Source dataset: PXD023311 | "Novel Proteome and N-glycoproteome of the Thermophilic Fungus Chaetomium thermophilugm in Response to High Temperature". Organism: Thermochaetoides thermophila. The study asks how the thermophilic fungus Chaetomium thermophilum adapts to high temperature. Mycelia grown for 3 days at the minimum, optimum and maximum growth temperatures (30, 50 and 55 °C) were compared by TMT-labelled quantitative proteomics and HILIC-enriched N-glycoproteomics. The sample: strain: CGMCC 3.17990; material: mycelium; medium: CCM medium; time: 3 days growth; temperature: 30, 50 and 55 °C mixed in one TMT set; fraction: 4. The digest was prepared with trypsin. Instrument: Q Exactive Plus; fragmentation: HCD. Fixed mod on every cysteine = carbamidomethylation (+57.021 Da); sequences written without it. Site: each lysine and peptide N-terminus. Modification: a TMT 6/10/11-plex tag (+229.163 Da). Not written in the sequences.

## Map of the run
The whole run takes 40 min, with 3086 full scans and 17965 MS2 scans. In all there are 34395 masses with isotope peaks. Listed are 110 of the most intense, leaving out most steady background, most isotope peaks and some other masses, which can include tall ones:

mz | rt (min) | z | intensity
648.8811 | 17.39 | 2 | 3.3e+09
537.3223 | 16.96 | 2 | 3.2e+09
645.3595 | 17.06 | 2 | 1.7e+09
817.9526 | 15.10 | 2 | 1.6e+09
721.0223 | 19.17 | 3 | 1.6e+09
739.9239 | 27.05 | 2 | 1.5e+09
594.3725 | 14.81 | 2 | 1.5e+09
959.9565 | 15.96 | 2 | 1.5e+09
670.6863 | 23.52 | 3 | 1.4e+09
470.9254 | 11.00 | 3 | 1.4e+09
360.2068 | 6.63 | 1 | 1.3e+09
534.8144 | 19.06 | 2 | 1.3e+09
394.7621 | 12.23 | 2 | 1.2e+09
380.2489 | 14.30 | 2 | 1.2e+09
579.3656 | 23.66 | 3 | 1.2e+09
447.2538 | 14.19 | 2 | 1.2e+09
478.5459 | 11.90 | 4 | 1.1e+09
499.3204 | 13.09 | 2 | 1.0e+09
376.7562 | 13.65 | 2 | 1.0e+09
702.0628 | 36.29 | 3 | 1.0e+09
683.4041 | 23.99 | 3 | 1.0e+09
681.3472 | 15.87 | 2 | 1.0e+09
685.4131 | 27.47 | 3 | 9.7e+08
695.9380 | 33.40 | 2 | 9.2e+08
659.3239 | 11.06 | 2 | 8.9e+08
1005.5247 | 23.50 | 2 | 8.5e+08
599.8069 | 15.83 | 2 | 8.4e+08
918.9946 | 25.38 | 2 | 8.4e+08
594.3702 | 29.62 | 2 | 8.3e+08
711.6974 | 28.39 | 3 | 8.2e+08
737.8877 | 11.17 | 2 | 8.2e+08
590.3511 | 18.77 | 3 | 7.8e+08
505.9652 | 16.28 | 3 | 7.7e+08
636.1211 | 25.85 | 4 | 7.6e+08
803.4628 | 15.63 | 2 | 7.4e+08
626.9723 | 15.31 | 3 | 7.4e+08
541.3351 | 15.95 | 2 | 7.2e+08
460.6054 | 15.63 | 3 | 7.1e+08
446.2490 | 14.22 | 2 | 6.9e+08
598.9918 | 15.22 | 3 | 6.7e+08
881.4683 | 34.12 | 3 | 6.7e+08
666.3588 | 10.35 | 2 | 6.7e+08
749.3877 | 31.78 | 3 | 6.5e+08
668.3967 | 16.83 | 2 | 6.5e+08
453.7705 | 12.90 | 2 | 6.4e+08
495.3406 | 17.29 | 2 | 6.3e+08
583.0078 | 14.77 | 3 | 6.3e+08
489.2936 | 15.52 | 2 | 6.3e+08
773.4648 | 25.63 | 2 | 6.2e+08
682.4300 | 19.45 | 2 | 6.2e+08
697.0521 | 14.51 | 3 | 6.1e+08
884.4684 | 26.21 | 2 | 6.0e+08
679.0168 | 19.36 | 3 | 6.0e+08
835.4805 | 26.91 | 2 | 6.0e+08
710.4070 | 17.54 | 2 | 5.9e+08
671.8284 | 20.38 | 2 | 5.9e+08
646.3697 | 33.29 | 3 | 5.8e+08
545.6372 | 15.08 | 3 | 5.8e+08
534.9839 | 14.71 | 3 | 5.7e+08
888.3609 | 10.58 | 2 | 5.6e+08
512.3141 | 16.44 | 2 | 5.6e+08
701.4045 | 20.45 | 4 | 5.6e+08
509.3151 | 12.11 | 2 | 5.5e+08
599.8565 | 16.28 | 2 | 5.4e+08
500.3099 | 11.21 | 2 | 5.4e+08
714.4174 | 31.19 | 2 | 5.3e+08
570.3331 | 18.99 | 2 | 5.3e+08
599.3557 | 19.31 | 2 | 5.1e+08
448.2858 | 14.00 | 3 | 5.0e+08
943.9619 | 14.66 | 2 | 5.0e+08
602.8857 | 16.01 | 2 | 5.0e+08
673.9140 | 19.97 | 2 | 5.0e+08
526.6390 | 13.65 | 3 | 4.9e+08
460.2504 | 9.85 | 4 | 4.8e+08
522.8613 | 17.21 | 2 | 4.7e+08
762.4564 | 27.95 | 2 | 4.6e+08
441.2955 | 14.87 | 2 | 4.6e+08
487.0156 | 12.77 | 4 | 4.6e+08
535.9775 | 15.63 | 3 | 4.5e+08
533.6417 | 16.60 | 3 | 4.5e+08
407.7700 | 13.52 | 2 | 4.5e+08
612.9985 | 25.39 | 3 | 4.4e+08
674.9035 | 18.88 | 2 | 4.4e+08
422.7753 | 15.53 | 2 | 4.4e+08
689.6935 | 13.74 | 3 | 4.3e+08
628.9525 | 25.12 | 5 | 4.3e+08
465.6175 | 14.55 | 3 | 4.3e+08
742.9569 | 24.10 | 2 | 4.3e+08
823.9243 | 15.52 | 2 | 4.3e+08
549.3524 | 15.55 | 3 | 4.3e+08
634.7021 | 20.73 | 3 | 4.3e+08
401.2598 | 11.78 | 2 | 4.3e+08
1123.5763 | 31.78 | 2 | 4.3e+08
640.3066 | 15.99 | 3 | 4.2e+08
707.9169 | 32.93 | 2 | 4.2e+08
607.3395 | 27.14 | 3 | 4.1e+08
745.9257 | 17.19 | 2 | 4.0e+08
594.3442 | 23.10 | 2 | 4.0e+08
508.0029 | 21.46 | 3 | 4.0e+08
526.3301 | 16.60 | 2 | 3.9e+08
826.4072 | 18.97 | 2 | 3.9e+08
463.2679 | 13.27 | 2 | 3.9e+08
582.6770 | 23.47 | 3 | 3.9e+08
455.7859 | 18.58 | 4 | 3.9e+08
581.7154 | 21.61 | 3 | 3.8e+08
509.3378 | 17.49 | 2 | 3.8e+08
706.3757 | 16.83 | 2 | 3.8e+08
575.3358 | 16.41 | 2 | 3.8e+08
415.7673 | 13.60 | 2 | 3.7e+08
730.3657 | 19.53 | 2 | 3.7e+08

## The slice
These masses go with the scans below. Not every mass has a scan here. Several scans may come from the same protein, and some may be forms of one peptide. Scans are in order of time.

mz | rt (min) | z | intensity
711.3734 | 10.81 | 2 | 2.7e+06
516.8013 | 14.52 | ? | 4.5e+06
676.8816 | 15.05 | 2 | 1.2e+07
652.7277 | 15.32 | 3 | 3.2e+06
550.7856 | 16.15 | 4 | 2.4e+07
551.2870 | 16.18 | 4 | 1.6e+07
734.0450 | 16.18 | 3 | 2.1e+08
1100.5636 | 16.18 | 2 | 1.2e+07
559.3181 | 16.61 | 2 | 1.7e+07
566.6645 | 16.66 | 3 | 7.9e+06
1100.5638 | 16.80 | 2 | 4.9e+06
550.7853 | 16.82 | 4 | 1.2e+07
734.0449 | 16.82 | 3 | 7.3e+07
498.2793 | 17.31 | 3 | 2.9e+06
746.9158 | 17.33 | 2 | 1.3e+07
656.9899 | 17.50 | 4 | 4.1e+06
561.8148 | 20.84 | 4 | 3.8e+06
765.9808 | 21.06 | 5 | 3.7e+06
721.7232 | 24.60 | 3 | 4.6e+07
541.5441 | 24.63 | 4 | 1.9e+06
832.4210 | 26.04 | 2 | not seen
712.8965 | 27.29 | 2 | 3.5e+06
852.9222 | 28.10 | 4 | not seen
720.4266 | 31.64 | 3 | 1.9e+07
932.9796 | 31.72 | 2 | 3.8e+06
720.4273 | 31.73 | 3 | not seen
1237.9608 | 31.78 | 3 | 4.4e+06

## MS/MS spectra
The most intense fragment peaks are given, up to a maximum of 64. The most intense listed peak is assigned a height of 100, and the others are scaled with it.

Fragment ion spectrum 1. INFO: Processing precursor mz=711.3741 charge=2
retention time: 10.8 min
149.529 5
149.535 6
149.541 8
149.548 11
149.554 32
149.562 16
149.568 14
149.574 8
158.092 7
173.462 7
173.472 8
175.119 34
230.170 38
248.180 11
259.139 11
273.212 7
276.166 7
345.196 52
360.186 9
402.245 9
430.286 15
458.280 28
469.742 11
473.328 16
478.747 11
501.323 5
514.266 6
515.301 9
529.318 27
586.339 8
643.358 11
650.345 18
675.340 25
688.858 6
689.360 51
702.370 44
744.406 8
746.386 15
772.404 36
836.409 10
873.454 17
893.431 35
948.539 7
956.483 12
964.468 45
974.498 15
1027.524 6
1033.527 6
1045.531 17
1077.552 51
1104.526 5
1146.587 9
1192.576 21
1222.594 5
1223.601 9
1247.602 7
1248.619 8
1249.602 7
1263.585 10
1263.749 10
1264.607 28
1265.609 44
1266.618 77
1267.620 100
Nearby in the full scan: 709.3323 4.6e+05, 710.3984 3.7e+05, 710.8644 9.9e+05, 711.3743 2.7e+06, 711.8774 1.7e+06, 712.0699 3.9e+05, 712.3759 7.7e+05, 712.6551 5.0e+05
Assignment: DLAGGETTATTR (0.99)
Protein: Calcium-dependent cysteine-type endopeptidase-like protein (CTHT_0052240, G0SDL8, Chaetomium thermophilum)
What each peak is: 158.092 (y1-17), 175.119 (y1), 230.170 (whole tag), 259.139 (y2-17), 276.166 (y2), 345.196 (b1), 360.186 (y3-17), 430.286 (a2), 458.280 (b2), 501.323 (a3), 529.318 (b3), 586.339 (b4), 643.358 (b5), 650.345 (y6), 702.370 (precursor-18(2+)), 744.406 (a6), 772.404 (b6), 836.409 (y8), 873.454 (b7), 893.431 (y9), 956.483 (b8-18), 964.468 (y10), 974.498 (b8), 1027.524 (b9-18), 1045.531 (b9), 1077.552 (y11), 1146.587 (b10)

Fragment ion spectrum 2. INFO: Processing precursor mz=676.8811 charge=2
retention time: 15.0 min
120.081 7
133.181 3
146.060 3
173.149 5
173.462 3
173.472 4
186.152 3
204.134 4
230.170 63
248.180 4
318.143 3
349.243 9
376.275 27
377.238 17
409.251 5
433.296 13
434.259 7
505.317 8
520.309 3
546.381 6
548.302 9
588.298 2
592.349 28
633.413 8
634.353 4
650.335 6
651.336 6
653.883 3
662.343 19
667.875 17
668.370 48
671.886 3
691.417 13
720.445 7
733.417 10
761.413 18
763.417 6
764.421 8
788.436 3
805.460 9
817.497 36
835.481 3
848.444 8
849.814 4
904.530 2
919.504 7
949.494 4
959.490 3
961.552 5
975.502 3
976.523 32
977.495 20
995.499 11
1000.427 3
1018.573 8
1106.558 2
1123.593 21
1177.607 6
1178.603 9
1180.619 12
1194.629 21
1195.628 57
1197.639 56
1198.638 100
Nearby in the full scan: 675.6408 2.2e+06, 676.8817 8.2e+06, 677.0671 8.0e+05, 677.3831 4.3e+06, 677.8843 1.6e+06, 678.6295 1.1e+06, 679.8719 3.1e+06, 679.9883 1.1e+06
Assignment: FGNNVSEK (0.99)
Protein: Large ribosomal subunit protein bL28m (CTHT_0000620, G0RYU6, Chaetomium thermophilum)
What each peak is: 120.081 (immonium F), 230.170 (whole tag), 349.243 (a1), 376.275 (y1), 377.238 (b1), 434.259 (b2), 505.317 (y2), 520.309 (a3), 548.302 (b3), 592.349 (y3), 634.353 (a4), 662.343 (b4), 667.875 (precursor-18(2+)), 668.370 (precursor-17(2+)), 691.417 (y4), 733.417 (a5), 761.413 (b5), 788.436 (y5-17), 805.460 (y5), 848.444 (b6), 919.504 (y6), 949.494 (a7), 976.523 (y7), 977.495 (b7)

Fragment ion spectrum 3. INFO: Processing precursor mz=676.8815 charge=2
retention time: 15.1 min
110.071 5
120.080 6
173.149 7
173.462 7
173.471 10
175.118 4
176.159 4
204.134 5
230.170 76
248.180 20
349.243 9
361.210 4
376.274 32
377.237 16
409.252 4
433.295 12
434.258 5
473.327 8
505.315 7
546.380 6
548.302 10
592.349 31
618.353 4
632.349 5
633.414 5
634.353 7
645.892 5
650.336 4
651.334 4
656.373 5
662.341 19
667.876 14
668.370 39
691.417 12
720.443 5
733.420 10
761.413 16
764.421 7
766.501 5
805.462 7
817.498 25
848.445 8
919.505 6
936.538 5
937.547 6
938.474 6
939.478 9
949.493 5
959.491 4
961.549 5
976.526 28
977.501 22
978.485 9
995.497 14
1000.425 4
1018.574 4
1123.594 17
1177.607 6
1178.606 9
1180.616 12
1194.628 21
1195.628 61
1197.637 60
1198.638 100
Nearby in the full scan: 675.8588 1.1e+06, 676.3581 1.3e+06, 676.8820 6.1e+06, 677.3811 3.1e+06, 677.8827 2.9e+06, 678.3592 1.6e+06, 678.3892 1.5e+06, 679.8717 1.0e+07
Same precursor as scan 2 and at about the same time. Shared peaks include scan 2's b6, y1, y2, y3, y4, y5, y6 and y7.
Assignment: FGNNVSEK (0.99)
Protein: Large ribosomal subunit protein bL28m (CTHT_0000620, G0RYU6, Chaetomium thermophilum)
What each peak is: 120.080 (immonium F), 230.170 (whole tag), 349.243 (a1), 376.274 (y1), 377.237 (b1), 434.258 (b2), 505.315 (y2), 548.302 (b3), 592.349 (y3), 634.353 (a4), 662.341 (b4), 667.876 (precursor-18(2+)), 668.370 (precursor-17(2+)), 691.417 (y4), 733.420 (a5), 761.413 (b5), 805.462 (y5), 848.445 (b6), 919.505 (y6), 976.526 (y7)

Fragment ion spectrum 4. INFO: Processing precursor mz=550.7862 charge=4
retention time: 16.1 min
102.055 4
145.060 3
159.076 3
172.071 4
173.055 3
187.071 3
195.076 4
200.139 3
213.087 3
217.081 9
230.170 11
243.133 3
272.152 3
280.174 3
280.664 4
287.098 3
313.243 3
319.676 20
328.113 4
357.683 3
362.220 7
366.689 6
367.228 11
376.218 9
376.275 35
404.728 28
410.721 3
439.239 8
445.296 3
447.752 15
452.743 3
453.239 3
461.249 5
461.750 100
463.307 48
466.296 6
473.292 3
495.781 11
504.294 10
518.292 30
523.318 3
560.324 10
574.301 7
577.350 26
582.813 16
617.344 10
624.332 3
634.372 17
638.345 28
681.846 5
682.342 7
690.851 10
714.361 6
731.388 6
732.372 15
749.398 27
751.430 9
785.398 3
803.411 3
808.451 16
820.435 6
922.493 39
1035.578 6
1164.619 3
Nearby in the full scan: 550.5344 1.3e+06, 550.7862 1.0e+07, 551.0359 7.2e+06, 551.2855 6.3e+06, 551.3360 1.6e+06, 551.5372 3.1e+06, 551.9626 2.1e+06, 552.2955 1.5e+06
Assignment: HVGDLGNIETDAN[Deamidated]GNSK (0.98)
Protein: Superoxide dismutase [Cu-Zn] (CTHT_0013440, G0S1F8, Chaetomium thermophilum)
What each peak is: 102.055 (immonium E), 145.060 (internal-GD-28), 159.076 (internal-DA-28), 172.071 (internal-GN), 173.055 (internal-GD), 187.071 (internal-DA), 217.081 (internal-TD), 230.170 (whole tag), 243.133 (internal-IE), 280.174 (y3-18(2+)), 280.664 (y3-17(2+)), 287.098 (internal-N[Deamidated]GN), 319.676 (b4(2+)), 366.689 (y5-17(2+)), 367.228 (b1), 376.218 (b5(2+)), 376.275 (y1), 404.728 (b6(2+)), 410.721 (y6(2+)), 445.296 (y2-18), 452.743 (b7-18(2+)), 453.239 (b7-17(2+)), 461.750 (b7(2+)), 463.307 (y2), 466.296 (b2), 518.292 (b8(2+)), 523.318 (b3), 560.324 (y3-17), 574.301 (b9-17(2+)), 577.350 (y3), 582.813 (b9(2+)), 617.344 (y4-17), 624.332 (b10-18(2+)), 634.372 (y4), 638.345 (b4), 681.846 (b11-18(2+)), 682.342 (b11-17(2+)), 690.851 (b11(2+)), 731.388 (y5-18), 732.372 (y5-17), 749.398 (y5), 751.430 (b5), 803.411 (y6-17), 808.451 (b6), 820.435 (y6), 922.493 (b7), 1035.578 (b8), 1164.619 (b9)

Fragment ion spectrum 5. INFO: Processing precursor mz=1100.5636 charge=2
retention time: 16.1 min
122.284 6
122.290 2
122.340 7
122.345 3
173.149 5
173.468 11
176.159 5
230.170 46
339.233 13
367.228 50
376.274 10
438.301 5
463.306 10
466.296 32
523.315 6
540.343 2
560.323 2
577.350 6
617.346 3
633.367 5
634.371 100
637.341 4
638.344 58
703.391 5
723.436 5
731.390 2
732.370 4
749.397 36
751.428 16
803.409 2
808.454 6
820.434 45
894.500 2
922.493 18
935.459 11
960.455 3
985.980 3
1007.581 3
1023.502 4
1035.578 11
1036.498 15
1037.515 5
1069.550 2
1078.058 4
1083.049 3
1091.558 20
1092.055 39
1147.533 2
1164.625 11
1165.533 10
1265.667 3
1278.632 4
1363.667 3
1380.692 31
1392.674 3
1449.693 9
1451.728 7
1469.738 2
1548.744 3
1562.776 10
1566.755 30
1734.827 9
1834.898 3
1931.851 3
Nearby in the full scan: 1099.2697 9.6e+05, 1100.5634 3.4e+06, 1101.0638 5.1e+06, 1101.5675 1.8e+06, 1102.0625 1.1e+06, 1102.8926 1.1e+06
Same neutral mass as scan 4, in a different charge state and at about the same time. Shared peaks include scan 4's b8, b9, y1, y2, y3, y4, y5 and y6.
Assignment: HVGDLGNIETDAN[Deamidated]GNSK (0.99)
Protein: Superoxide dismutase [Cu-Zn] (CTHT_0013440, G0S1F8, Chaetomium thermophilum)
What each peak is: 230.170 (whole tag), 339.233 (a1), 367.228 (b1), 376.274 (y1), 438.301 (a2), 463.306 (y2), 466.296 (b2), 523.315 (b3), 560.323 (y3-17), 577.350 (y3), 617.346 (y4-17), 634.371 (y4), 638.344 (b4), 723.436 (a5), 731.390 (y5-18), 732.370 (y5-17), 749.397 (y5), 751.428 (b5), 803.409 (y6-17), 808.454 (b6), 820.434 (y6), 894.500 (a7), 922.493 (b7), 935.459 (y7), 1007.581 (a8), 1035.578 (b8), 1036.498 (y8), 1091.558 (precursor-18(2+)), 1092.055 (precursor-17(2+)), 1147.533 (y9-18), 1164.625 (b9), 1265.667 (b10), 1278.632 (y10), 1363.667 (b11-17), 1380.692 (b11), 1392.674 (y11), 1449.693 (y12), 1451.728 (b12), 1548.744 (b13-18), 1562.776 (y13), 1566.755 (b13), 1734.827 (y15)

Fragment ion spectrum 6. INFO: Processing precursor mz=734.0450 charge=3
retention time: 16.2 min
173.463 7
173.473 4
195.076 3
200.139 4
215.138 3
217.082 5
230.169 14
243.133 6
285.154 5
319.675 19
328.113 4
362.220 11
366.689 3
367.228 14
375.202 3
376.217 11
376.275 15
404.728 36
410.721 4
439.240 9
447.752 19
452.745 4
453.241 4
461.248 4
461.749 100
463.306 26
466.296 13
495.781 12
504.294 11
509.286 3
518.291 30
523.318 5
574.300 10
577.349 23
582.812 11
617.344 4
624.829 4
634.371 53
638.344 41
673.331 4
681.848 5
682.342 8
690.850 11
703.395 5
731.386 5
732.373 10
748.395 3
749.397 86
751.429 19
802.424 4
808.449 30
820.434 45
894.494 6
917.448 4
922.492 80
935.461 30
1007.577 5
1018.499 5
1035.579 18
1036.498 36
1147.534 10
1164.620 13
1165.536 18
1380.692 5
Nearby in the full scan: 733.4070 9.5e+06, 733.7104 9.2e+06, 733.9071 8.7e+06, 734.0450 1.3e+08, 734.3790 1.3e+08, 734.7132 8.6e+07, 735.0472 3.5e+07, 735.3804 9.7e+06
The same neutral mass as scan 5, at another charge and at about the same time. The peaks in common include scan 5's b11, y1, y2, y3, y4, y5, y6 and y7.
Assignment: HVGDLGNIETDAN[Deamidated]GNSK (0.99)
Protein: Superoxide dismutase [Cu-Zn] (CTHT_0013440, G0S1F8, Chaetomium thermophilum)
What each peak is: 215.138 (internal-IE-28), 217.082 (internal-TD), 230.169 (whole tag), 243.133 (internal-IE), 285.154 (internal-LGN), 319.675 (b4(2+)), 366.689 (y5-17(2+)), 367.228 (b1), 375.202 (y5(2+)), 376.217 (b5(2+)), 376.275 (y1), 404.728 (b6(2+)), 410.721 (y6(2+)), 452.745 (b7-18(2+)), 453.241 (b7-17(2+)), 461.749 (b7(2+)), 463.306 (y2), 466.296 (b2), 509.286 (b8-18(2+)), 518.291 (b8(2+)), 523.318 (b3), 574.300 (b9-17(2+)), 577.349 (y3), 582.812 (b9(2+)), 617.344 (y4-17), 624.829 (b10-17(2+)), 634.371 (y4), 638.344 (b4), 681.848 (b11-18(2+)), 682.342 (b11-17(2+)), 690.850 (b11(2+)), 731.386 (y5-18), 732.373 (y5-17), 749.397 (y5), 751.429 (b5), 802.424 (y6-18), 808.449 (b6), 820.434 (y6), 894.494 (a7), 917.448 (y16(2+)), 922.492 (b7), 935.461 (y7), 1007.577 (a8), 1018.499 (y8-18), 1035.579 (b8), 1147.534 (y9-18), 1164.620 (b9), 1380.692 (b11)

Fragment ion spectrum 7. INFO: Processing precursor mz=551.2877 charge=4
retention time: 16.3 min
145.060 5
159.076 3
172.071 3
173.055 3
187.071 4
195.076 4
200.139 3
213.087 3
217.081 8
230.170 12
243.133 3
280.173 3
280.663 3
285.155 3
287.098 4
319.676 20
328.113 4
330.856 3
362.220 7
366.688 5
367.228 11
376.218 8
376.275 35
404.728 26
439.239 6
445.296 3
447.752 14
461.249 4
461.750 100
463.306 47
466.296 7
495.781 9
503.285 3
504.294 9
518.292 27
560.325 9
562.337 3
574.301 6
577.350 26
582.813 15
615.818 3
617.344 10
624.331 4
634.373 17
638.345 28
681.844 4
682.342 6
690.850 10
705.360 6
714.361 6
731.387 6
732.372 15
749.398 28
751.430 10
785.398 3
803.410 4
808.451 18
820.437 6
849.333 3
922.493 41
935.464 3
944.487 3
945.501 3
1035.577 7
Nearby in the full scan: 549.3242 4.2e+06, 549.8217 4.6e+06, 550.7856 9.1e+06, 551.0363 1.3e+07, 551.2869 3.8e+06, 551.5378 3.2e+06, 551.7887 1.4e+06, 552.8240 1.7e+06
Assignment: HVGDLGNIETDAN[Deamidated]GNSK picked at isotope +2 (0.90)
Protein: Superoxide dismutase [Cu-Zn] (CTHT_0013440, G0S1F8, Chaetomium thermophilum)
What each peak is: 145.060 (internal-GD-28), 159.076 (internal-DA-28), 172.071 (internal-GN), 173.055 (internal-GD), 187.071 (internal-DA), 217.081 (internal-TD), 230.170 (whole tag), 243.133 (internal-IE), 280.173 (y3-18(2+)), 280.663 (y3-17(2+)), 285.155 (internal-LGN), 287.098 (internal-N[Deamidated]GN), 319.676 (b4(2+)), 366.688 (y5-17(2+)), 367.228 (b1), 376.218 (b5(2+)), 376.275 (y1), 404.728 (b6(2+)), 445.296 (y2-18), 461.750 (b7(2+)), 463.306 (y2), 466.296 (b2), 518.292 (b8(2+)), 560.325 (y3-17), 574.301 (b9-17(2+)), 577.350 (y3), 582.813 (b9(2+)), 617.344 (y4-17), 624.331 (b10-18(2+)), 634.373 (y4), 638.345 (b4), 681.844 (b11-18(2+)), 682.342 (b11-17(2+)), 690.850 (b11(2+)), 731.387 (y5-18), 732.372 (y5-17), 749.398 (y5), 751.430 (b5), 803.410 (y6-17), 808.451 (b6), 820.437 (y6), 922.493 (b7), 935.464 (y7), 1035.577 (b8)

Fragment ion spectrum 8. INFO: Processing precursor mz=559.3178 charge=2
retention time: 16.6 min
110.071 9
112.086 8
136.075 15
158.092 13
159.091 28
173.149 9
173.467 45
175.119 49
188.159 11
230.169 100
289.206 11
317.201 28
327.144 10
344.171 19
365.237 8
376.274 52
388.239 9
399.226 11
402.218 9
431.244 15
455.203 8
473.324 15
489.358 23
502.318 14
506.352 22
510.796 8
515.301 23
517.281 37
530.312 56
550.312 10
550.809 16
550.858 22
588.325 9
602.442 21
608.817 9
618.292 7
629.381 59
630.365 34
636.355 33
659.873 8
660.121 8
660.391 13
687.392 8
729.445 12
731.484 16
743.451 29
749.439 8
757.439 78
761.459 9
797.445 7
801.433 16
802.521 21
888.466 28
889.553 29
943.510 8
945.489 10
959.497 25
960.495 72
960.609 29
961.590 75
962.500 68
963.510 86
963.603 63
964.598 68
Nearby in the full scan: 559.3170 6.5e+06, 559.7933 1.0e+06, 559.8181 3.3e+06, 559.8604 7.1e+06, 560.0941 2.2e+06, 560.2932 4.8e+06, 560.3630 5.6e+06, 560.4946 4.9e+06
Assignment: SNVVQWR (0.99)
Protein: Mitochondrial ribosomal protein l7-like protein (CTHT_0062090, G0SE17, Chaetomium thermophilum)
What each peak is: 112.086 (immonium R-17), 158.092 (y1-17), 159.091 (immonium W), 175.119 (y1), 230.169 (whole tag), 289.206 (a1), 317.201 (b1), 344.171 (y2-17), 431.244 (b2), 502.318 (a3), 530.312 (b3), 550.312 (precursor-18(2+)), 550.809 (precursor-17(2+)), 588.325 (y4), 629.381 (b4), 687.392 (y5), 729.445 (a5), 757.439 (b5), 801.433 (y6), 943.510 (b6)

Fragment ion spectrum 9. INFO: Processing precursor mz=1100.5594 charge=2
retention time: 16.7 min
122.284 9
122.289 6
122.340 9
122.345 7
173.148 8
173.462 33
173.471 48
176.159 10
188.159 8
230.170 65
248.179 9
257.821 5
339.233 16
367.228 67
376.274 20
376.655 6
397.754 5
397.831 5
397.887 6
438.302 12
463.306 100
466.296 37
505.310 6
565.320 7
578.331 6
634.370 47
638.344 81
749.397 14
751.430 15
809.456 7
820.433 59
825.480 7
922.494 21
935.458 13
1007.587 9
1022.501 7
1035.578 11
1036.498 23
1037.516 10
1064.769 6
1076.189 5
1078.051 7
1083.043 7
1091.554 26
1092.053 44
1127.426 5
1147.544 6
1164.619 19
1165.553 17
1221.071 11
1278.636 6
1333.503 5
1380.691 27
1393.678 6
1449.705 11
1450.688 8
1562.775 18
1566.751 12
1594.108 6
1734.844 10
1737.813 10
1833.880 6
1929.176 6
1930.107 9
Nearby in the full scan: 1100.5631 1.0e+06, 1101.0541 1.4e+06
Same precursor as scan 5. Shared peaks include that scan's y5, y6, y7, y8, y10, y12, y13 and y15.
Assignment: HVGDLGNIETDAN[Deamidated]GNSK (0.98)
Protein: Superoxide dismutase [Cu-Zn] (CTHT_0013440, G0S1F8, Chaetomium thermophilum)
What each peak is: 230.170 (whole tag), 339.233 (a1), 367.228 (b1), 376.274 (y1), 438.302 (a2), 463.306 (y2), 466.296 (b2), 505.310 (b3-18), 634.370 (y4), 638.344 (b4), 749.397 (y5), 751.430 (b5), 820.433 (y6), 922.494 (b7), 935.458 (y7), 1007.587 (a8), 1035.578 (b8), 1036.498 (y8), 1091.554 (precursor-18(2+)), 1092.053 (precursor-17(2+)), 1147.544 (y9-18), 1164.619 (b9), 1165.553 (y9), 1278.636 (y10), 1380.691 (b11), 1449.705 (y12), 1562.775 (y13), 1566.751 (b13), 1734.844 (y15), 1737.813 (b15), 1833.880 (y16)

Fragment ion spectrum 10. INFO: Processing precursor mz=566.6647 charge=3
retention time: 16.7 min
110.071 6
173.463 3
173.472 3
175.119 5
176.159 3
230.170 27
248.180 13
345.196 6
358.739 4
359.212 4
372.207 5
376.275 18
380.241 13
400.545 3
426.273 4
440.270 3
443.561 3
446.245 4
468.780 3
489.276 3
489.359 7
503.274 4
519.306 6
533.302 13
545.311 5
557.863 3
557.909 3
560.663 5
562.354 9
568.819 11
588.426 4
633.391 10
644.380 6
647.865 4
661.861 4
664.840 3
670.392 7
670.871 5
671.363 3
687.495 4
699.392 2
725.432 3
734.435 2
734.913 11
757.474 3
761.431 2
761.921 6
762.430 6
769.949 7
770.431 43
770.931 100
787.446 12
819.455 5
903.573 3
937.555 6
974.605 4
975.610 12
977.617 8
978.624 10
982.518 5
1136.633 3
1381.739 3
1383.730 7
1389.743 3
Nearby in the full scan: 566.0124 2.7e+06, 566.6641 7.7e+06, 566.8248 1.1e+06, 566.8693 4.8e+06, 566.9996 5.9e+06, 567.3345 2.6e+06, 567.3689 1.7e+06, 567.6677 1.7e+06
Assignment: EKYGEAWK (0.99)
Protein: Delta(24(24(1)))-sterol reductase (CTHT_0066940, G0SGN2, Chaetomium thermophilum)
What each peak is: 230.170 (whole tag), 358.739 (b2(2+)), 359.212 (b1), 376.275 (y1), 440.270 (b3(2+)), 468.780 (b4(2+)), 533.302 (b5(2+)), 560.663 (precursor-18(3+)), 562.354 (y2), 568.819 (b6(2+)), 633.391 (y3), 661.861 (b7(2+)), 670.392 (y7(2+)), 762.430 (y4), 819.455 (y5), 982.518 (y6), 1136.633 (b6)

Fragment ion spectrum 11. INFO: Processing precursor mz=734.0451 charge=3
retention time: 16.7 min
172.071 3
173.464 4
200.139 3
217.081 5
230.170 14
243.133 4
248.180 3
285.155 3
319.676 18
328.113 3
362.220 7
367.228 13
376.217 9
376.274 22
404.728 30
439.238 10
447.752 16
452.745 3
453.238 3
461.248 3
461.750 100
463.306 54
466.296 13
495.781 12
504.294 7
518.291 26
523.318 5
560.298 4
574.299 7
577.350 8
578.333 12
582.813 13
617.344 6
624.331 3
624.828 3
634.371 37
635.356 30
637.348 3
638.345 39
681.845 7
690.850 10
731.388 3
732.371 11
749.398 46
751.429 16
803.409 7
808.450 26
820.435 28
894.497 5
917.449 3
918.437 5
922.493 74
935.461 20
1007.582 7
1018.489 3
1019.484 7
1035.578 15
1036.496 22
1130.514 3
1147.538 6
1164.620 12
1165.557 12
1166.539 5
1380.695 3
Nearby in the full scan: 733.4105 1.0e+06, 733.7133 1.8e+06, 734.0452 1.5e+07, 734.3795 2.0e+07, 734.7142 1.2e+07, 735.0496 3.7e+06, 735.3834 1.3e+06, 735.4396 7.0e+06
Same precursor as scan 6. The peaks in common include scan 6's y1, y2, y3, y4, y5, y6, y7 and y16(2+).
Assignment: HVGDLGNIETDAN[Deamidated]GNSK (0.50) or HVGDLGNIETDANGN[Deamidated]SK (0.45)
Same sequence; the site is what is uncertain.
Protein: Superoxide dismutase [Cu-Zn] (CTHT_0013440, G0S1F8, Chaetomium thermophilum)
What each peak is, assuming the first: 172.071 (internal-GN), 217.081 (internal-TD), 230.170 (whole tag), 243.133 (internal-IE), 285.155 (internal-LGN), 319.676 (b4(2+)), 367.228 (b1), 376.217 (b5(2+)), 376.274 (y1), 404.728 (b6(2+)), 452.745 (b7-18(2+)), 453.238 (b7-17(2+)), 461.750 (b7(2+)), 463.306 (y2), 466.296 (b2), 518.291 (b8(2+)), 523.318 (b3), 574.299 (b9-17(2+)), 577.350 (y3), 582.813 (b9(2+)), 617.344 (y4-17), 624.331 (b10-18(2+)), 624.828 (b10-17(2+)), 634.371 (y4), 638.345 (b4), 681.845 (b11-18(2+)), 690.850 (b11(2+)), 731.388 (y5-18), 732.371 (y5-17), 749.398 (y5), 751.429 (b5), 803.409 (y6-17), 808.450 (b6), 820.435 (y6), 894.497 (a7), 917.449 (y16(2+)), 918.437 (y7-17), 922.493 (b7), 935.461 (y7), 1007.582 (a8), 1018.489 (y8-18), 1019.484 (y8-17), 1035.578 (b8), 1147.538 (y9-18), 1164.620 (b9), 1165.557 (y9), 1380.695 (b11)

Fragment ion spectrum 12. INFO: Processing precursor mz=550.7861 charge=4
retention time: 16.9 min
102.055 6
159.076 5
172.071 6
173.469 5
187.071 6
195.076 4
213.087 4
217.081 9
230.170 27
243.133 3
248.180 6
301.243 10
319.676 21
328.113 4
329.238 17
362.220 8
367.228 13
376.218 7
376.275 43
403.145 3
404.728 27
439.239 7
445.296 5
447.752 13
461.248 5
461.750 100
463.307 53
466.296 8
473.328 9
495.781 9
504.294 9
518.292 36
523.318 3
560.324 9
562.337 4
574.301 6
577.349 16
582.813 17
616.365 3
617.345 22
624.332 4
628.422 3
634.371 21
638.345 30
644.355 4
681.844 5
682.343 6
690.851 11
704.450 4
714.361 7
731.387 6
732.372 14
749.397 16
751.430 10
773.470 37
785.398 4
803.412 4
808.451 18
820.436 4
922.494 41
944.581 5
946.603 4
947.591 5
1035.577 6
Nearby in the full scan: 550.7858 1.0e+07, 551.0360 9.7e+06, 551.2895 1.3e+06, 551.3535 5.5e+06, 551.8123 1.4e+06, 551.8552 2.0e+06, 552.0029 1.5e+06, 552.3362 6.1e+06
Same precursor as scan 4. The peaks in common include scan 4's b9(2+), b11(2+), y1, y2, y3, y4, y5 and y6.
Assignment: HVGDLGNIETDAN[Deamidated]GNSK (0.99)
Protein: Superoxide dismutase [Cu-Zn] (CTHT_0013440, G0S1F8, Chaetomium thermophilum)
What each peak is: 102.055 (immonium E), 159.076 (internal-DA-28), 172.071 (internal-GN), 187.071 (internal-DA), 217.081 (internal-TD), 230.170 (whole tag), 243.133 (internal-IE), 319.676 (b4(2+)), 367.228 (b1), 376.218 (b5(2+)), 376.275 (y1), 403.145 (internal-TDAN[Deamidated]), 404.728 (b6(2+)), 445.296 (y2-18), 461.750 (b7(2+)), 463.307 (y2), 466.296 (b2), 518.292 (b8(2+)), 523.318 (b3), 560.324 (y3-17), 574.301 (b9-17(2+)), 577.349 (y3), 582.813 (b9(2+)), 616.365 (y4-18), 617.345 (y4-17), 624.332 (b10-18(2+)), 634.371 (y4), 638.345 (b4), 681.844 (b11-18(2+)), 682.343 (b11-17(2+)), 690.851 (b11(2+)), 731.387 (y5-18), 732.372 (y5-17), 749.397 (y5), 751.430 (b5), 803.412 (y6-17), 808.451 (b6), 820.436 (y6), 922.494 (b7), 1035.577 (b8)

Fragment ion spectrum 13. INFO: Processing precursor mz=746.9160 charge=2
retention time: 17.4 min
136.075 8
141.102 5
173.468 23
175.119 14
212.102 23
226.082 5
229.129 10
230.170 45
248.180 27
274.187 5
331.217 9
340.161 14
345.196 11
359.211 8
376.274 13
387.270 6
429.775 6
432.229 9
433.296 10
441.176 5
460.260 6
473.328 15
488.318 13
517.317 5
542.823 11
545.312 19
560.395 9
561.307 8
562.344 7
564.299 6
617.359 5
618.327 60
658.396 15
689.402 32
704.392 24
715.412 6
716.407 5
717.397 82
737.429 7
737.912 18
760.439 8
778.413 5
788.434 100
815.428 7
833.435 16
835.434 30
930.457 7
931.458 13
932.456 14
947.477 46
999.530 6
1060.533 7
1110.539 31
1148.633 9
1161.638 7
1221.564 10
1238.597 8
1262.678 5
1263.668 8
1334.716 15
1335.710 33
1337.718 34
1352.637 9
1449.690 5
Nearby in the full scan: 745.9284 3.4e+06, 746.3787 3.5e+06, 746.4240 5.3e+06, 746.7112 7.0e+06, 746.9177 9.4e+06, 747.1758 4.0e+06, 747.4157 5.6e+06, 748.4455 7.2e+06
Assignment: DSLIGSEEGK (0.99)
Protein: Uncharacterized protein (CTHT_0055120, G0SBX3, Chaetomium thermophilum)
What each peak is: 230.170 (whole tag), 345.196 (b1), 376.274 (y1), 432.229 (b2), 433.296 (y2), 517.317 (a3), 545.312 (b3), 562.344 (y3), 658.396 (b4), 715.412 (b5), 737.912 (precursor-18(2+)), 778.413 (y5), 835.434 (y6), 1060.533 (b8), 1148.633 (y9)

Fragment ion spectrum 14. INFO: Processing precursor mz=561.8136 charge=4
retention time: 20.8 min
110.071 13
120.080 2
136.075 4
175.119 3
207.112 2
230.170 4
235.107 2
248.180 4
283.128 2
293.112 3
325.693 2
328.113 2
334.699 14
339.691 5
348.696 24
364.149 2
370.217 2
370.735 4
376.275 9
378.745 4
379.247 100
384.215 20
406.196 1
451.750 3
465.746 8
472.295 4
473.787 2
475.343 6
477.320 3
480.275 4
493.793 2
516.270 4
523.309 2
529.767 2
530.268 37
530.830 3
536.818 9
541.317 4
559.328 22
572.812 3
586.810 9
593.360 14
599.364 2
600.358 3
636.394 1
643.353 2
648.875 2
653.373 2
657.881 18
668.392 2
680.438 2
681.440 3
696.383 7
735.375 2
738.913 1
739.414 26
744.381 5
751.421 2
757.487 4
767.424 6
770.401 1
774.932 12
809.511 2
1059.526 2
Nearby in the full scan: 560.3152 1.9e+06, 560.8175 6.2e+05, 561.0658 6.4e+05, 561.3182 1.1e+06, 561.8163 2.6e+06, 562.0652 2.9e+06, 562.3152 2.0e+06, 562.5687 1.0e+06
Assignment: ELSHAYEILSDPQKR (0.99)
Protein: Mitochondrial protein import protein mas5-like protein (CTHT_0067190, G0SGQ5, Chaetomium thermophilum)
What each peak is: 110.071 (immonium H), 136.075 (immonium Y), 175.119 (y1), 207.112 (internal-AY-28), 230.170 (whole tag), 235.107 (internal-AY), 293.112 (internal-YE), 339.691 (b4-18(2+)), 348.696 (b4(2+)), 364.149 (internal-AYE), 370.735 (y4-17(2+)), 379.247 (y4(2+)), 384.215 (b5(2+)), 406.196 (internal-YEI), 465.746 (b6(2+)), 472.295 (b2), 480.275 (y6(2+)), 530.268 (b7(2+)), 536.818 (y7(2+)), 541.317 (b3-18), 559.328 (b3), 586.810 (b8(2+)), 593.360 (y8(2+)), 643.353 (b9(2+)), 648.875 (y9-18(2+)), 657.881 (y9(2+)), 668.392 (a4), 696.383 (b4), 735.375 (b11-18(2+)), 739.414 (y10(2+)), 744.381 (b11(2+)), 757.487 (y4), 767.424 (b5), 774.932 (y11(2+)), 1059.526 (b7)

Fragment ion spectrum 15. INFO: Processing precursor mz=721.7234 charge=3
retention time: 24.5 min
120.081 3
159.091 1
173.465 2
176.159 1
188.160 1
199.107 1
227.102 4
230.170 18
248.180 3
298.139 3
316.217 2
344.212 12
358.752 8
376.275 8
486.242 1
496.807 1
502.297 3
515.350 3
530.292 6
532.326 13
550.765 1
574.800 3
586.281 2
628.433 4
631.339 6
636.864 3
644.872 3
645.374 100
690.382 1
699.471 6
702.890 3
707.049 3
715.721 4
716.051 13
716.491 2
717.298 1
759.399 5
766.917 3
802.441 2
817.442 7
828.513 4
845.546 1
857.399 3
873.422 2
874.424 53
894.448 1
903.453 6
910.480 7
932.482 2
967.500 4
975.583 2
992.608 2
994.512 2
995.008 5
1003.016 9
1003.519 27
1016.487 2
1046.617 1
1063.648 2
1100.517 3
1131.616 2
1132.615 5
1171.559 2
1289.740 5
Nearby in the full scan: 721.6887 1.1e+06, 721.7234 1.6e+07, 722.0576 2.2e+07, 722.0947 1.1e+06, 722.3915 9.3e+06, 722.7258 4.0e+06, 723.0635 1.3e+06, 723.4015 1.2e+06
Assignment: NWTQDPEAFEALRK (0.99)
Protein: Mitochondrial protein import protein mas5-like protein (CTHT_0067190, G0SGQ5, Chaetomium thermophilum)
What each peak is: 120.081 (immonium F), 159.091 (immonium W), 199.107 (internal-PE-28), 227.102 (internal-PE), 230.170 (whole tag), 298.139 (internal-PEA), 316.217 (a1), 344.212 (b1), 358.752 (y4(2+)), 376.275 (y1), 496.807 (y6(2+)), 502.297 (a2), 515.350 (y2-17), 530.292 (b2), 532.326 (y7(2+)), 628.433 (y3-17), 631.339 (b3), 636.864 (y9-17(2+)), 645.374 (y9(2+)), 699.471 (y4-17), 702.890 (y10(2+)), 715.721 (precursor-18(3+)), 716.051 (precursor-17(3+)), 716.491 (y4), 759.399 (b4), 766.917 (y11(2+)), 817.442 (y12(2+)), 828.513 (y5-17), 845.546 (y5), 857.399 (b5-17), 874.424 (b5), 894.448 (b13(2+)), 910.480 (y13(2+)), 975.583 (y6-17), 992.608 (y6), 1046.617 (y7-17), 1063.648 (y7), 1100.517 (b7), 1171.559 (b8), 1289.740 (y9)

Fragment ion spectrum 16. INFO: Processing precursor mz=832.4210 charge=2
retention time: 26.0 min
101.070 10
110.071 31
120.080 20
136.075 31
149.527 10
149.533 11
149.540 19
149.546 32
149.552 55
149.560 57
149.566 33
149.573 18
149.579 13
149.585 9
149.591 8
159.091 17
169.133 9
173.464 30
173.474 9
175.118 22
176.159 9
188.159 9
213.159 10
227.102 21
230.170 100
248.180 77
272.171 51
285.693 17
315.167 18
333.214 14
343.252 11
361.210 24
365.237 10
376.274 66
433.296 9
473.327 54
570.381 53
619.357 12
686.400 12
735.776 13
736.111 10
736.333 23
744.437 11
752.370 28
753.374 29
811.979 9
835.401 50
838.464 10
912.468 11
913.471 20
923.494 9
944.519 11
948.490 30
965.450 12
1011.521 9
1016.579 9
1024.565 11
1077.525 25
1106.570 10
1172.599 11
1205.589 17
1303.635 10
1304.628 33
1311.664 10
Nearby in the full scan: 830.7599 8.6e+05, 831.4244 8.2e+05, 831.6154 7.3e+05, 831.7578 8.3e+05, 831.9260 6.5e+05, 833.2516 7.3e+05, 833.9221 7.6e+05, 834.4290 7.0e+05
Assignment: MPEIPDYPYGPR (0.70) or something unlisted (0.30)
Protein: Large ribosomal subunit protein bL28m (CTHT_0000620, G0RYU6, Chaetomium thermophilum), if the peptide is right
What each peak is: 136.075 (immonium Y), 175.118 (y1), 230.170 (whole tag), 272.171 (y2), 333.214 (a1), 361.210 (b1), 752.370 (y6), 912.468 (b6), 1077.525 (y9), 1303.635 (y11)

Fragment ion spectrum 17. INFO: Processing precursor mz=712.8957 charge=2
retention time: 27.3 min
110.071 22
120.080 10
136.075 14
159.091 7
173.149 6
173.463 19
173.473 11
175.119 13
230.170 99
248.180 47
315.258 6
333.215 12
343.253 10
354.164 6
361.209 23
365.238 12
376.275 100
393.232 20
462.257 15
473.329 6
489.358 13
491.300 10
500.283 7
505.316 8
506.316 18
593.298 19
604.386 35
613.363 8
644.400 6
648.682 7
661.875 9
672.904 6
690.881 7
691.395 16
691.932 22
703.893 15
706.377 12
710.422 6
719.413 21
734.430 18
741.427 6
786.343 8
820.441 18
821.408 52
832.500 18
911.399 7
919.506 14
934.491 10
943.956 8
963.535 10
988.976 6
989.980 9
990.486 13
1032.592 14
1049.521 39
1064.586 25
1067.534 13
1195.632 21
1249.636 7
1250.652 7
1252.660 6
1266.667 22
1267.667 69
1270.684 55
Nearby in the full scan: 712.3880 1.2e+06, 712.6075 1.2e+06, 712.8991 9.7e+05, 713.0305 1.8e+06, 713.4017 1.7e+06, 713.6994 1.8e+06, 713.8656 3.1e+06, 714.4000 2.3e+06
Assignment: MTMLDLDK (0.99)
Protein: Phosducin-like protein (CTHT_0014620, G0S1S3, Chaetomium thermophilum)
What each peak is: 230.170 (whole tag), 333.215 (a1), 361.209 (b1), 376.275 (y1), 462.257 (b2), 491.300 (y2), 593.298 (b3), 604.386 (y3), 703.893 (precursor-18(2+)), 706.377 (b4), 719.413 (y4), 821.408 (b5), 832.500 (y5), 934.491 (b6), 963.535 (y6), 1049.521 (b7), 1064.586 (y7)

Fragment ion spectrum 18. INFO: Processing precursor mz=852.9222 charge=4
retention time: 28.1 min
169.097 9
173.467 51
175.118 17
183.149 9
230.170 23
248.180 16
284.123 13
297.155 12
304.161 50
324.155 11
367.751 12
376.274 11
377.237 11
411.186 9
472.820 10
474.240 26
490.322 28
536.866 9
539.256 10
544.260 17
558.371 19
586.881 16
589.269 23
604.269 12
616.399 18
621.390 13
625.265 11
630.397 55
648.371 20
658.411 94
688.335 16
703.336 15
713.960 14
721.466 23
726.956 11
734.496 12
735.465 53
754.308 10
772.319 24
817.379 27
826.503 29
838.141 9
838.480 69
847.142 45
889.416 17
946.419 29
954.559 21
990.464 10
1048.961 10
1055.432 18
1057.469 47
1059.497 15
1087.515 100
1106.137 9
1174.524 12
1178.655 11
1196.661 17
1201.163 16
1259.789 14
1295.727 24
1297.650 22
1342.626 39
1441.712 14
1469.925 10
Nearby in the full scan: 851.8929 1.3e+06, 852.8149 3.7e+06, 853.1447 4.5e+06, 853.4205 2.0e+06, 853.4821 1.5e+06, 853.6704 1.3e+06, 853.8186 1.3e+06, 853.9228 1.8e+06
Assignment: FLPAPAQQNVPPESMTEPADLEEVDNANR (0.99)
Protein: Mitochondrial protein import protein mas5-like protein (CTHT_0067190, G0SGQ5, Chaetomium thermophilum)
What each peak is: 175.118 (y1), 230.170 (whole tag), 284.123 (internal-PAD), 297.155 (internal-PAQ), 324.155 (internal-PPE), 377.237 (b1), 411.186 (internal-PPES), 474.240 (y4), 490.322 (b2), 539.256 (internal-PAQQN), 589.269 (y5), 658.411 (b4), 688.335 (y6), 817.379 (y7), 826.503 (b6), 946.419 (y8), 954.559 (b7), 1048.961 (y19-17(2+)), 1057.469 (y19(2+)), 1059.497 (y9), 1174.524 (y10), 1178.655 (b9-18), 1196.661 (b9), 1295.727 (b10), 1342.626 (y12)

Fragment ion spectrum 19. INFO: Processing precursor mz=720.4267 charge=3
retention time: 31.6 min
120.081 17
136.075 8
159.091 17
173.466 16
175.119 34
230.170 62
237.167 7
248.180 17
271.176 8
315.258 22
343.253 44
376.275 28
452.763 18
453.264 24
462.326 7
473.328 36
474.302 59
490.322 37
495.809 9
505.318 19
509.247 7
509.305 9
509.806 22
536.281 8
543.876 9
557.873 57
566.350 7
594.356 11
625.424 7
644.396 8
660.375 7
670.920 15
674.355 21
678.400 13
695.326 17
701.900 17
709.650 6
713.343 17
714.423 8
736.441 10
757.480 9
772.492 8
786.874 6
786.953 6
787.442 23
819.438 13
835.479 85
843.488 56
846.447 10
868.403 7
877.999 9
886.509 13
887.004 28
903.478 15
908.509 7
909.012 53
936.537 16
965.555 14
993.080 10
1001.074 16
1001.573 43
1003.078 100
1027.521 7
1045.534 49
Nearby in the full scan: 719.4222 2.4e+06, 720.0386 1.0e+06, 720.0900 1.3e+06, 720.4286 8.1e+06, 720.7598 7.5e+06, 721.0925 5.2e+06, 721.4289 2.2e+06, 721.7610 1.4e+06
Assignment: IFPGIKPEMVDSVLR (0.99)
Protein: asparaginase (CTHT_0061320, G0SFA1, Chaetomium thermophilum)
What each peak is: 120.081 (immonium F), 175.119 (y1), 230.170 (whole tag), 271.176 (y2-17), 315.258 (a1), 343.253 (b1), 462.326 (a2), 474.302 (y4), 490.322 (b2), 557.873 (b6(2+)), 625.424 (internal-PGIK), 644.396 (b4), 670.920 (b8(2+)), 701.900 (y10(2+)), 714.423 (precursor-18(3+)), 736.441 (b9(2+)), 757.480 (b5), 786.953 (y12(2+)), 819.438 (y7), 835.479 (y13(2+)), 843.488 (b11(2+)), 877.999 (b12-18(2+)), 887.004 (b12(2+)), 909.012 (y14(2+)), 936.537 (b13(2+)), 993.080 (b14(2+)), 1027.521 (y9-18), 1045.534 (y9)

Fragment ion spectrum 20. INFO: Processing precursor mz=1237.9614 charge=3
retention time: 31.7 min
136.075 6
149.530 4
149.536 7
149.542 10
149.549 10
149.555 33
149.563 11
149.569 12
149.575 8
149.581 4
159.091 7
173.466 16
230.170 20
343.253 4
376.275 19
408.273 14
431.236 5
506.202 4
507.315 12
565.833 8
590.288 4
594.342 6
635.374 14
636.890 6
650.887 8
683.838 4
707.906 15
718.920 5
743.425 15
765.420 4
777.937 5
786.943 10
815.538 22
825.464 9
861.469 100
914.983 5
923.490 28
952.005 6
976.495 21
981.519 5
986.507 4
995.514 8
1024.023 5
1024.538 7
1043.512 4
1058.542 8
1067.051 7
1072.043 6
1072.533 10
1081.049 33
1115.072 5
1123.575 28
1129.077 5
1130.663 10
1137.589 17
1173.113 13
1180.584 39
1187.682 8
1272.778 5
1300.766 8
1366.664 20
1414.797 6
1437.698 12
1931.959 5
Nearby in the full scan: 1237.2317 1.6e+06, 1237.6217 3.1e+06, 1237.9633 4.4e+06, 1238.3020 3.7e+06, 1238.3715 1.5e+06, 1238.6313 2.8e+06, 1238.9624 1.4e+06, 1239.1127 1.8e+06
Assignment: IKDWEGINASTGDGSGNLAWGFDPEQMK picked at isotope +1 (0.99)
Protein: Mitochondrial ribosomal protein l7-like protein (CTHT_0062090, G0SE17, Chaetomium thermophilum)
What each peak is: 159.091 (immonium W), 230.170 (whole tag), 343.253 (b1), 376.275 (y1), 408.273 (b3(2+)), 431.236 (y5(2+)), 506.202 (internal-WGFD), 507.315 (y2), 565.833 (b5(2+)), 594.342 (b6(2+)), 635.374 (y3), 650.887 (b7(2+)), 683.838 (y9(2+)), 707.906 (b8(2+)), 743.425 (b9(2+)), 777.937 (b10-18(2+)), 786.943 (b10(2+)), 815.538 (b3), 861.469 (y5), 914.983 (b13-17(2+)), 923.490 (b13(2+)), 952.005 (b14(2+)), 976.495 (y6), 986.507 (b15-18(2+)), 995.514 (b15(2+)), 1024.023 (b16(2+)), 1072.043 (b17-18(2+)), 1072.533 (b17-17(2+)), 1081.049 (b17(2+)), 1129.077 (b18-17(2+)), 1130.663 (b5), 1137.589 (b18(2+)), 1173.113 (b19(2+)), 1180.584 (y8), 1187.682 (b6), 1300.766 (b7), 1366.664 (y9), 1414.797 (b8), 1437.698 (y10)

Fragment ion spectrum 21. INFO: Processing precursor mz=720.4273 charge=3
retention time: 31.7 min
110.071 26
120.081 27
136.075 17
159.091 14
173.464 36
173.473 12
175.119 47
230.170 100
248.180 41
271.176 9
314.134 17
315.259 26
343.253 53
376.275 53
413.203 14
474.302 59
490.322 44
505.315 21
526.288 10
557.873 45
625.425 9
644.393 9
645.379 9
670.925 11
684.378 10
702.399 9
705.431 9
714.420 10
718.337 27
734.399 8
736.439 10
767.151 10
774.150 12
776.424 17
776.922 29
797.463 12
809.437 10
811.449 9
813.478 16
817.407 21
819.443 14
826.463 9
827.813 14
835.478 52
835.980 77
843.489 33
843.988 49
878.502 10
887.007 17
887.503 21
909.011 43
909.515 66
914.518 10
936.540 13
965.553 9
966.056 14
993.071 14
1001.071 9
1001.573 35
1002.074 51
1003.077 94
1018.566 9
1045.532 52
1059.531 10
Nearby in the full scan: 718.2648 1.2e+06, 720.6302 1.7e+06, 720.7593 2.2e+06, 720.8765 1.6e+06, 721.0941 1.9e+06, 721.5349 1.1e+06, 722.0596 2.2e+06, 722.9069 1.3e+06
Same precursor as scan 19 and at about the same time. The peaks in common include scan 19's b13(2+), b14(2+), y1, y4, y7, y9, y13(2+) and y14(2+).
Assignment: IFPGIKPEMVDSVLR (0.99)
Protein: asparaginase (CTHT_0061320, G0SFA1, Chaetomium thermophilum)
What each peak is: 120.081 (immonium F), 175.119 (y1), 230.170 (whole tag), 271.176 (y2-17), 315.259 (a1), 343.253 (b1), 474.302 (y4), 490.322 (b2), 557.873 (b6(2+)), 625.425 (internal-PGIK), 644.393 (b4), 670.925 (b8(2+)), 714.420 (precursor-18(3+)), 736.439 (b9(2+)), 819.443 (y7), 826.463 (y13-18(2+)), 835.478 (y13(2+)), 835.980 (y13(2+) M+1), 843.489 (b11(2+)), 843.988 (b11(2+) M+1), 887.007 (b12(2+)), 887.503 (b12(2+) M+1), 909.011 (y14(2+)), 909.515 (y14(2+) M+1), 936.540 (b13(2+)), 993.071 (b14(2+)), 1045.532 (y9)

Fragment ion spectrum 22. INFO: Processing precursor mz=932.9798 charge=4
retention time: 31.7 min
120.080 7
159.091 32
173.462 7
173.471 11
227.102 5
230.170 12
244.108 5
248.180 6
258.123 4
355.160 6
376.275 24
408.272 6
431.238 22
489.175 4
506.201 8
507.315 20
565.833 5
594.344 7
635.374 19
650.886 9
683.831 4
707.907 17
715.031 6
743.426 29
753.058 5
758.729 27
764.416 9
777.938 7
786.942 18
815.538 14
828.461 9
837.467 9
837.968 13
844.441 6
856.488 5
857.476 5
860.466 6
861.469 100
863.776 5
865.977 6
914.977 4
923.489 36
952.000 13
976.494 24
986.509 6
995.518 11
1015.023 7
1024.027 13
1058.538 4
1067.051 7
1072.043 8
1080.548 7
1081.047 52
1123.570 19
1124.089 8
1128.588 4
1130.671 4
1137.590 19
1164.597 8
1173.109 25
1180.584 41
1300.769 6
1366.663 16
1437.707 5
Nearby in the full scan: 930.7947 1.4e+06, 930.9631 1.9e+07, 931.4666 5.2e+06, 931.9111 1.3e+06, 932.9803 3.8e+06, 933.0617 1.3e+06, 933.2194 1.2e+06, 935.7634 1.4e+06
Assignment: IKDWEGINASTGDGSGNLAW[Oxidation]GFDPEQMK picked at isotope +2 (0.90)
Protein: Mitochondrial ribosomal protein l7-like protein (CTHT_0062090, G0SE17, Chaetomium thermophilum)
What each peak is: 120.080 (immonium F), 159.091 (immonium W), 227.102 (internal-PE), 230.170 (whole tag), 355.160 (internal-PEQ), 376.275 (y1), 408.272 (b3(2+)), 431.238 (y5(2+)), 507.315 (y2), 565.833 (b5(2+)), 594.344 (b6(2+)), 635.374 (y3), 650.886 (b7(2+)), 707.907 (b8(2+)), 743.426 (b9(2+)), 764.416 (y4), 777.938 (b10-18(2+)), 786.942 (b10(2+)), 815.538 (b3), 828.461 (b11-18(2+)), 837.467 (b11(2+)), 837.968 (b11(2+) M+1), 844.441 (y5-17), 861.469 (y5), 865.977 (b12(2+)), 914.977 (b13-17(2+)), 923.489 (b13(2+)), 952.000 (b14(2+)), 976.494 (y6), 986.509 (b15-18(2+)), 995.518 (b15(2+)), 1015.023 (b16-18(2+)), 1024.027 (b16(2+)), 1072.043 (b17-18(2+)), 1081.047 (b17(2+)), 1123.570 (y7), 1128.588 (b18-18(2+)), 1137.590 (b18(2+)), 1164.597 (b19-17(2+)), 1173.109 (b19(2+)), 1180.584 (y8), 1300.769 (b7)

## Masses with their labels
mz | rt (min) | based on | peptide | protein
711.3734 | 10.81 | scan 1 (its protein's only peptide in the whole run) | DLAGGETTATTR | Calcium-dependent cysteine-type endopeptidase-like protein (G0SDL8) (rests on one peptide)
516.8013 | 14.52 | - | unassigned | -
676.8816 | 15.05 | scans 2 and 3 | FGNNVSEK | Large ribosomal subunit protein bL28m (G0RYU6)
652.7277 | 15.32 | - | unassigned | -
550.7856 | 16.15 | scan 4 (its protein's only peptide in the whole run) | HVGDLGNIETDAN[Deamidated]GNSK | Superoxide dismutase [Cu-Zn] (G0S1F8) (rests on one peptide)
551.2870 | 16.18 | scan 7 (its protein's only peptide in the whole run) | HVGDLGNIETDAN[Deamidated]GNSK picked at isotope +2 | Superoxide dismutase [Cu-Zn] (G0S1F8) (rests on one peptide)
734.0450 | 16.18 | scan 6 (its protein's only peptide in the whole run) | HVGDLGNIETDAN[Deamidated]GNSK | Superoxide dismutase [Cu-Zn] (G0S1F8) (rests on one peptide)
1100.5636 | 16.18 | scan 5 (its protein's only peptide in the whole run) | HVGDLGNIETDAN[Deamidated]GNSK | Superoxide dismutase [Cu-Zn] (G0S1F8) (rests on one peptide)
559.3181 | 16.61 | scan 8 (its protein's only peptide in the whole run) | SNVVQWR | Mitochondrial ribosomal protein l7-like protein (G0SE17) (rests on one peptide)
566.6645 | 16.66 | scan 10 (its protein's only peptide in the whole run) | EKYGEAWK | Delta(24(24(1)))-sterol reductase (G0SGN2) (rests on one peptide)
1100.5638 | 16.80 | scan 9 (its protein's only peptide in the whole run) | HVGDLGNIETDAN[Deamidated]GNSK | Superoxide dismutase [Cu-Zn] (G0S1F8) (rests on one peptide)
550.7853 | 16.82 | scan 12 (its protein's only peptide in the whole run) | HVGDLGNIETDAN[Deamidated]GNSK | Superoxide dismutase [Cu-Zn] (G0S1F8) (rests on one peptide)
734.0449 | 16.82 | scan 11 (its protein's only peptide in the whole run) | HVGDLGNIETDAN[Deamidated]GNSK (site uncertain) | Superoxide dismutase [Cu-Zn] (G0S1F8) (rests on one peptide)
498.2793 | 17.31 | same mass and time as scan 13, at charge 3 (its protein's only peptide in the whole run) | DSLIGSEEGK | Uncharacterized protein (G0SBX3) (rests on one peptide)
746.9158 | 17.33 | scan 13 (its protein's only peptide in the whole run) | DSLIGSEEGK | Uncharacterized protein (G0SBX3) (rests on one peptide)
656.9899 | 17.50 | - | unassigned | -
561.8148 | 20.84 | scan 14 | ELSHAYEILSDPQKR | Mitochondrial protein import protein mas5-like protein (G0SGQ5)
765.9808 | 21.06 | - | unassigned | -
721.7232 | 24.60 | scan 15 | NWTQDPEAFEALRK | Mitochondrial protein import protein mas5-like protein (G0SGQ5)
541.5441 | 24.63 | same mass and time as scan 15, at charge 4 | NWTQDPEAFEALRK | Mitochondrial protein import protein mas5-like protein (G0SGQ5)
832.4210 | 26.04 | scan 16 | MPEIPDYPYGPR (uncertain) | Large ribosomal subunit protein bL28m (G0RYU6), if the peptide is right
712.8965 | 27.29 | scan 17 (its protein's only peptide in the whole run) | MTMLDLDK | Phosducin-like protein (G0S1S3) (rests on one peptide)
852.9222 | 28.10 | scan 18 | FLPAPAQQNVPPESMTEPADLEEVDNANR | Mitochondrial protein import protein mas5-like protein (G0SGQ5)
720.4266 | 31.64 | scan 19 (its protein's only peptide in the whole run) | IFPGIKPEMVDSVLR | asparaginase (G0SFA1) (rests on one peptide)
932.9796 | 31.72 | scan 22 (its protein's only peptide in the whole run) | IKDWEGINASTGDGSGNLAW[Oxidation]GFDPEQMK picked at isotope +2 | Mitochondrial ribosomal protein l7-like protein (G0SE17) (rests on one peptide)
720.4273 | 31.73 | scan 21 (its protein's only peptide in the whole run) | IFPGIKPEMVDSVLR | asparaginase (G0SFA1) (rests on one peptide)
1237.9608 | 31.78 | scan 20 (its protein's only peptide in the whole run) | IKDWEGINASTGDGSGNLAWGFDPEQMK picked at isotope +1 | Mitochondrial ribosomal protein l7-like protein (G0SE17) (rests on one peptide)

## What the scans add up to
- Scans 8, 20 and 22: 2 peptides of Mitochondrial ribosomal protein l7-like protein (CTHT_0062090, G0SE17, Chaetomium thermophilum). These scans cover residues 235-241 and 274-301 of its 352 residues.
- Scans 14, 15 and 18: 3 peptides of Mitochondrial protein import protein mas5-like protein (CTHT_0067190, G0SGQ5, Chaetomium thermophilum). These scans cover residues 50-64 and 347-389 of its 415 residues.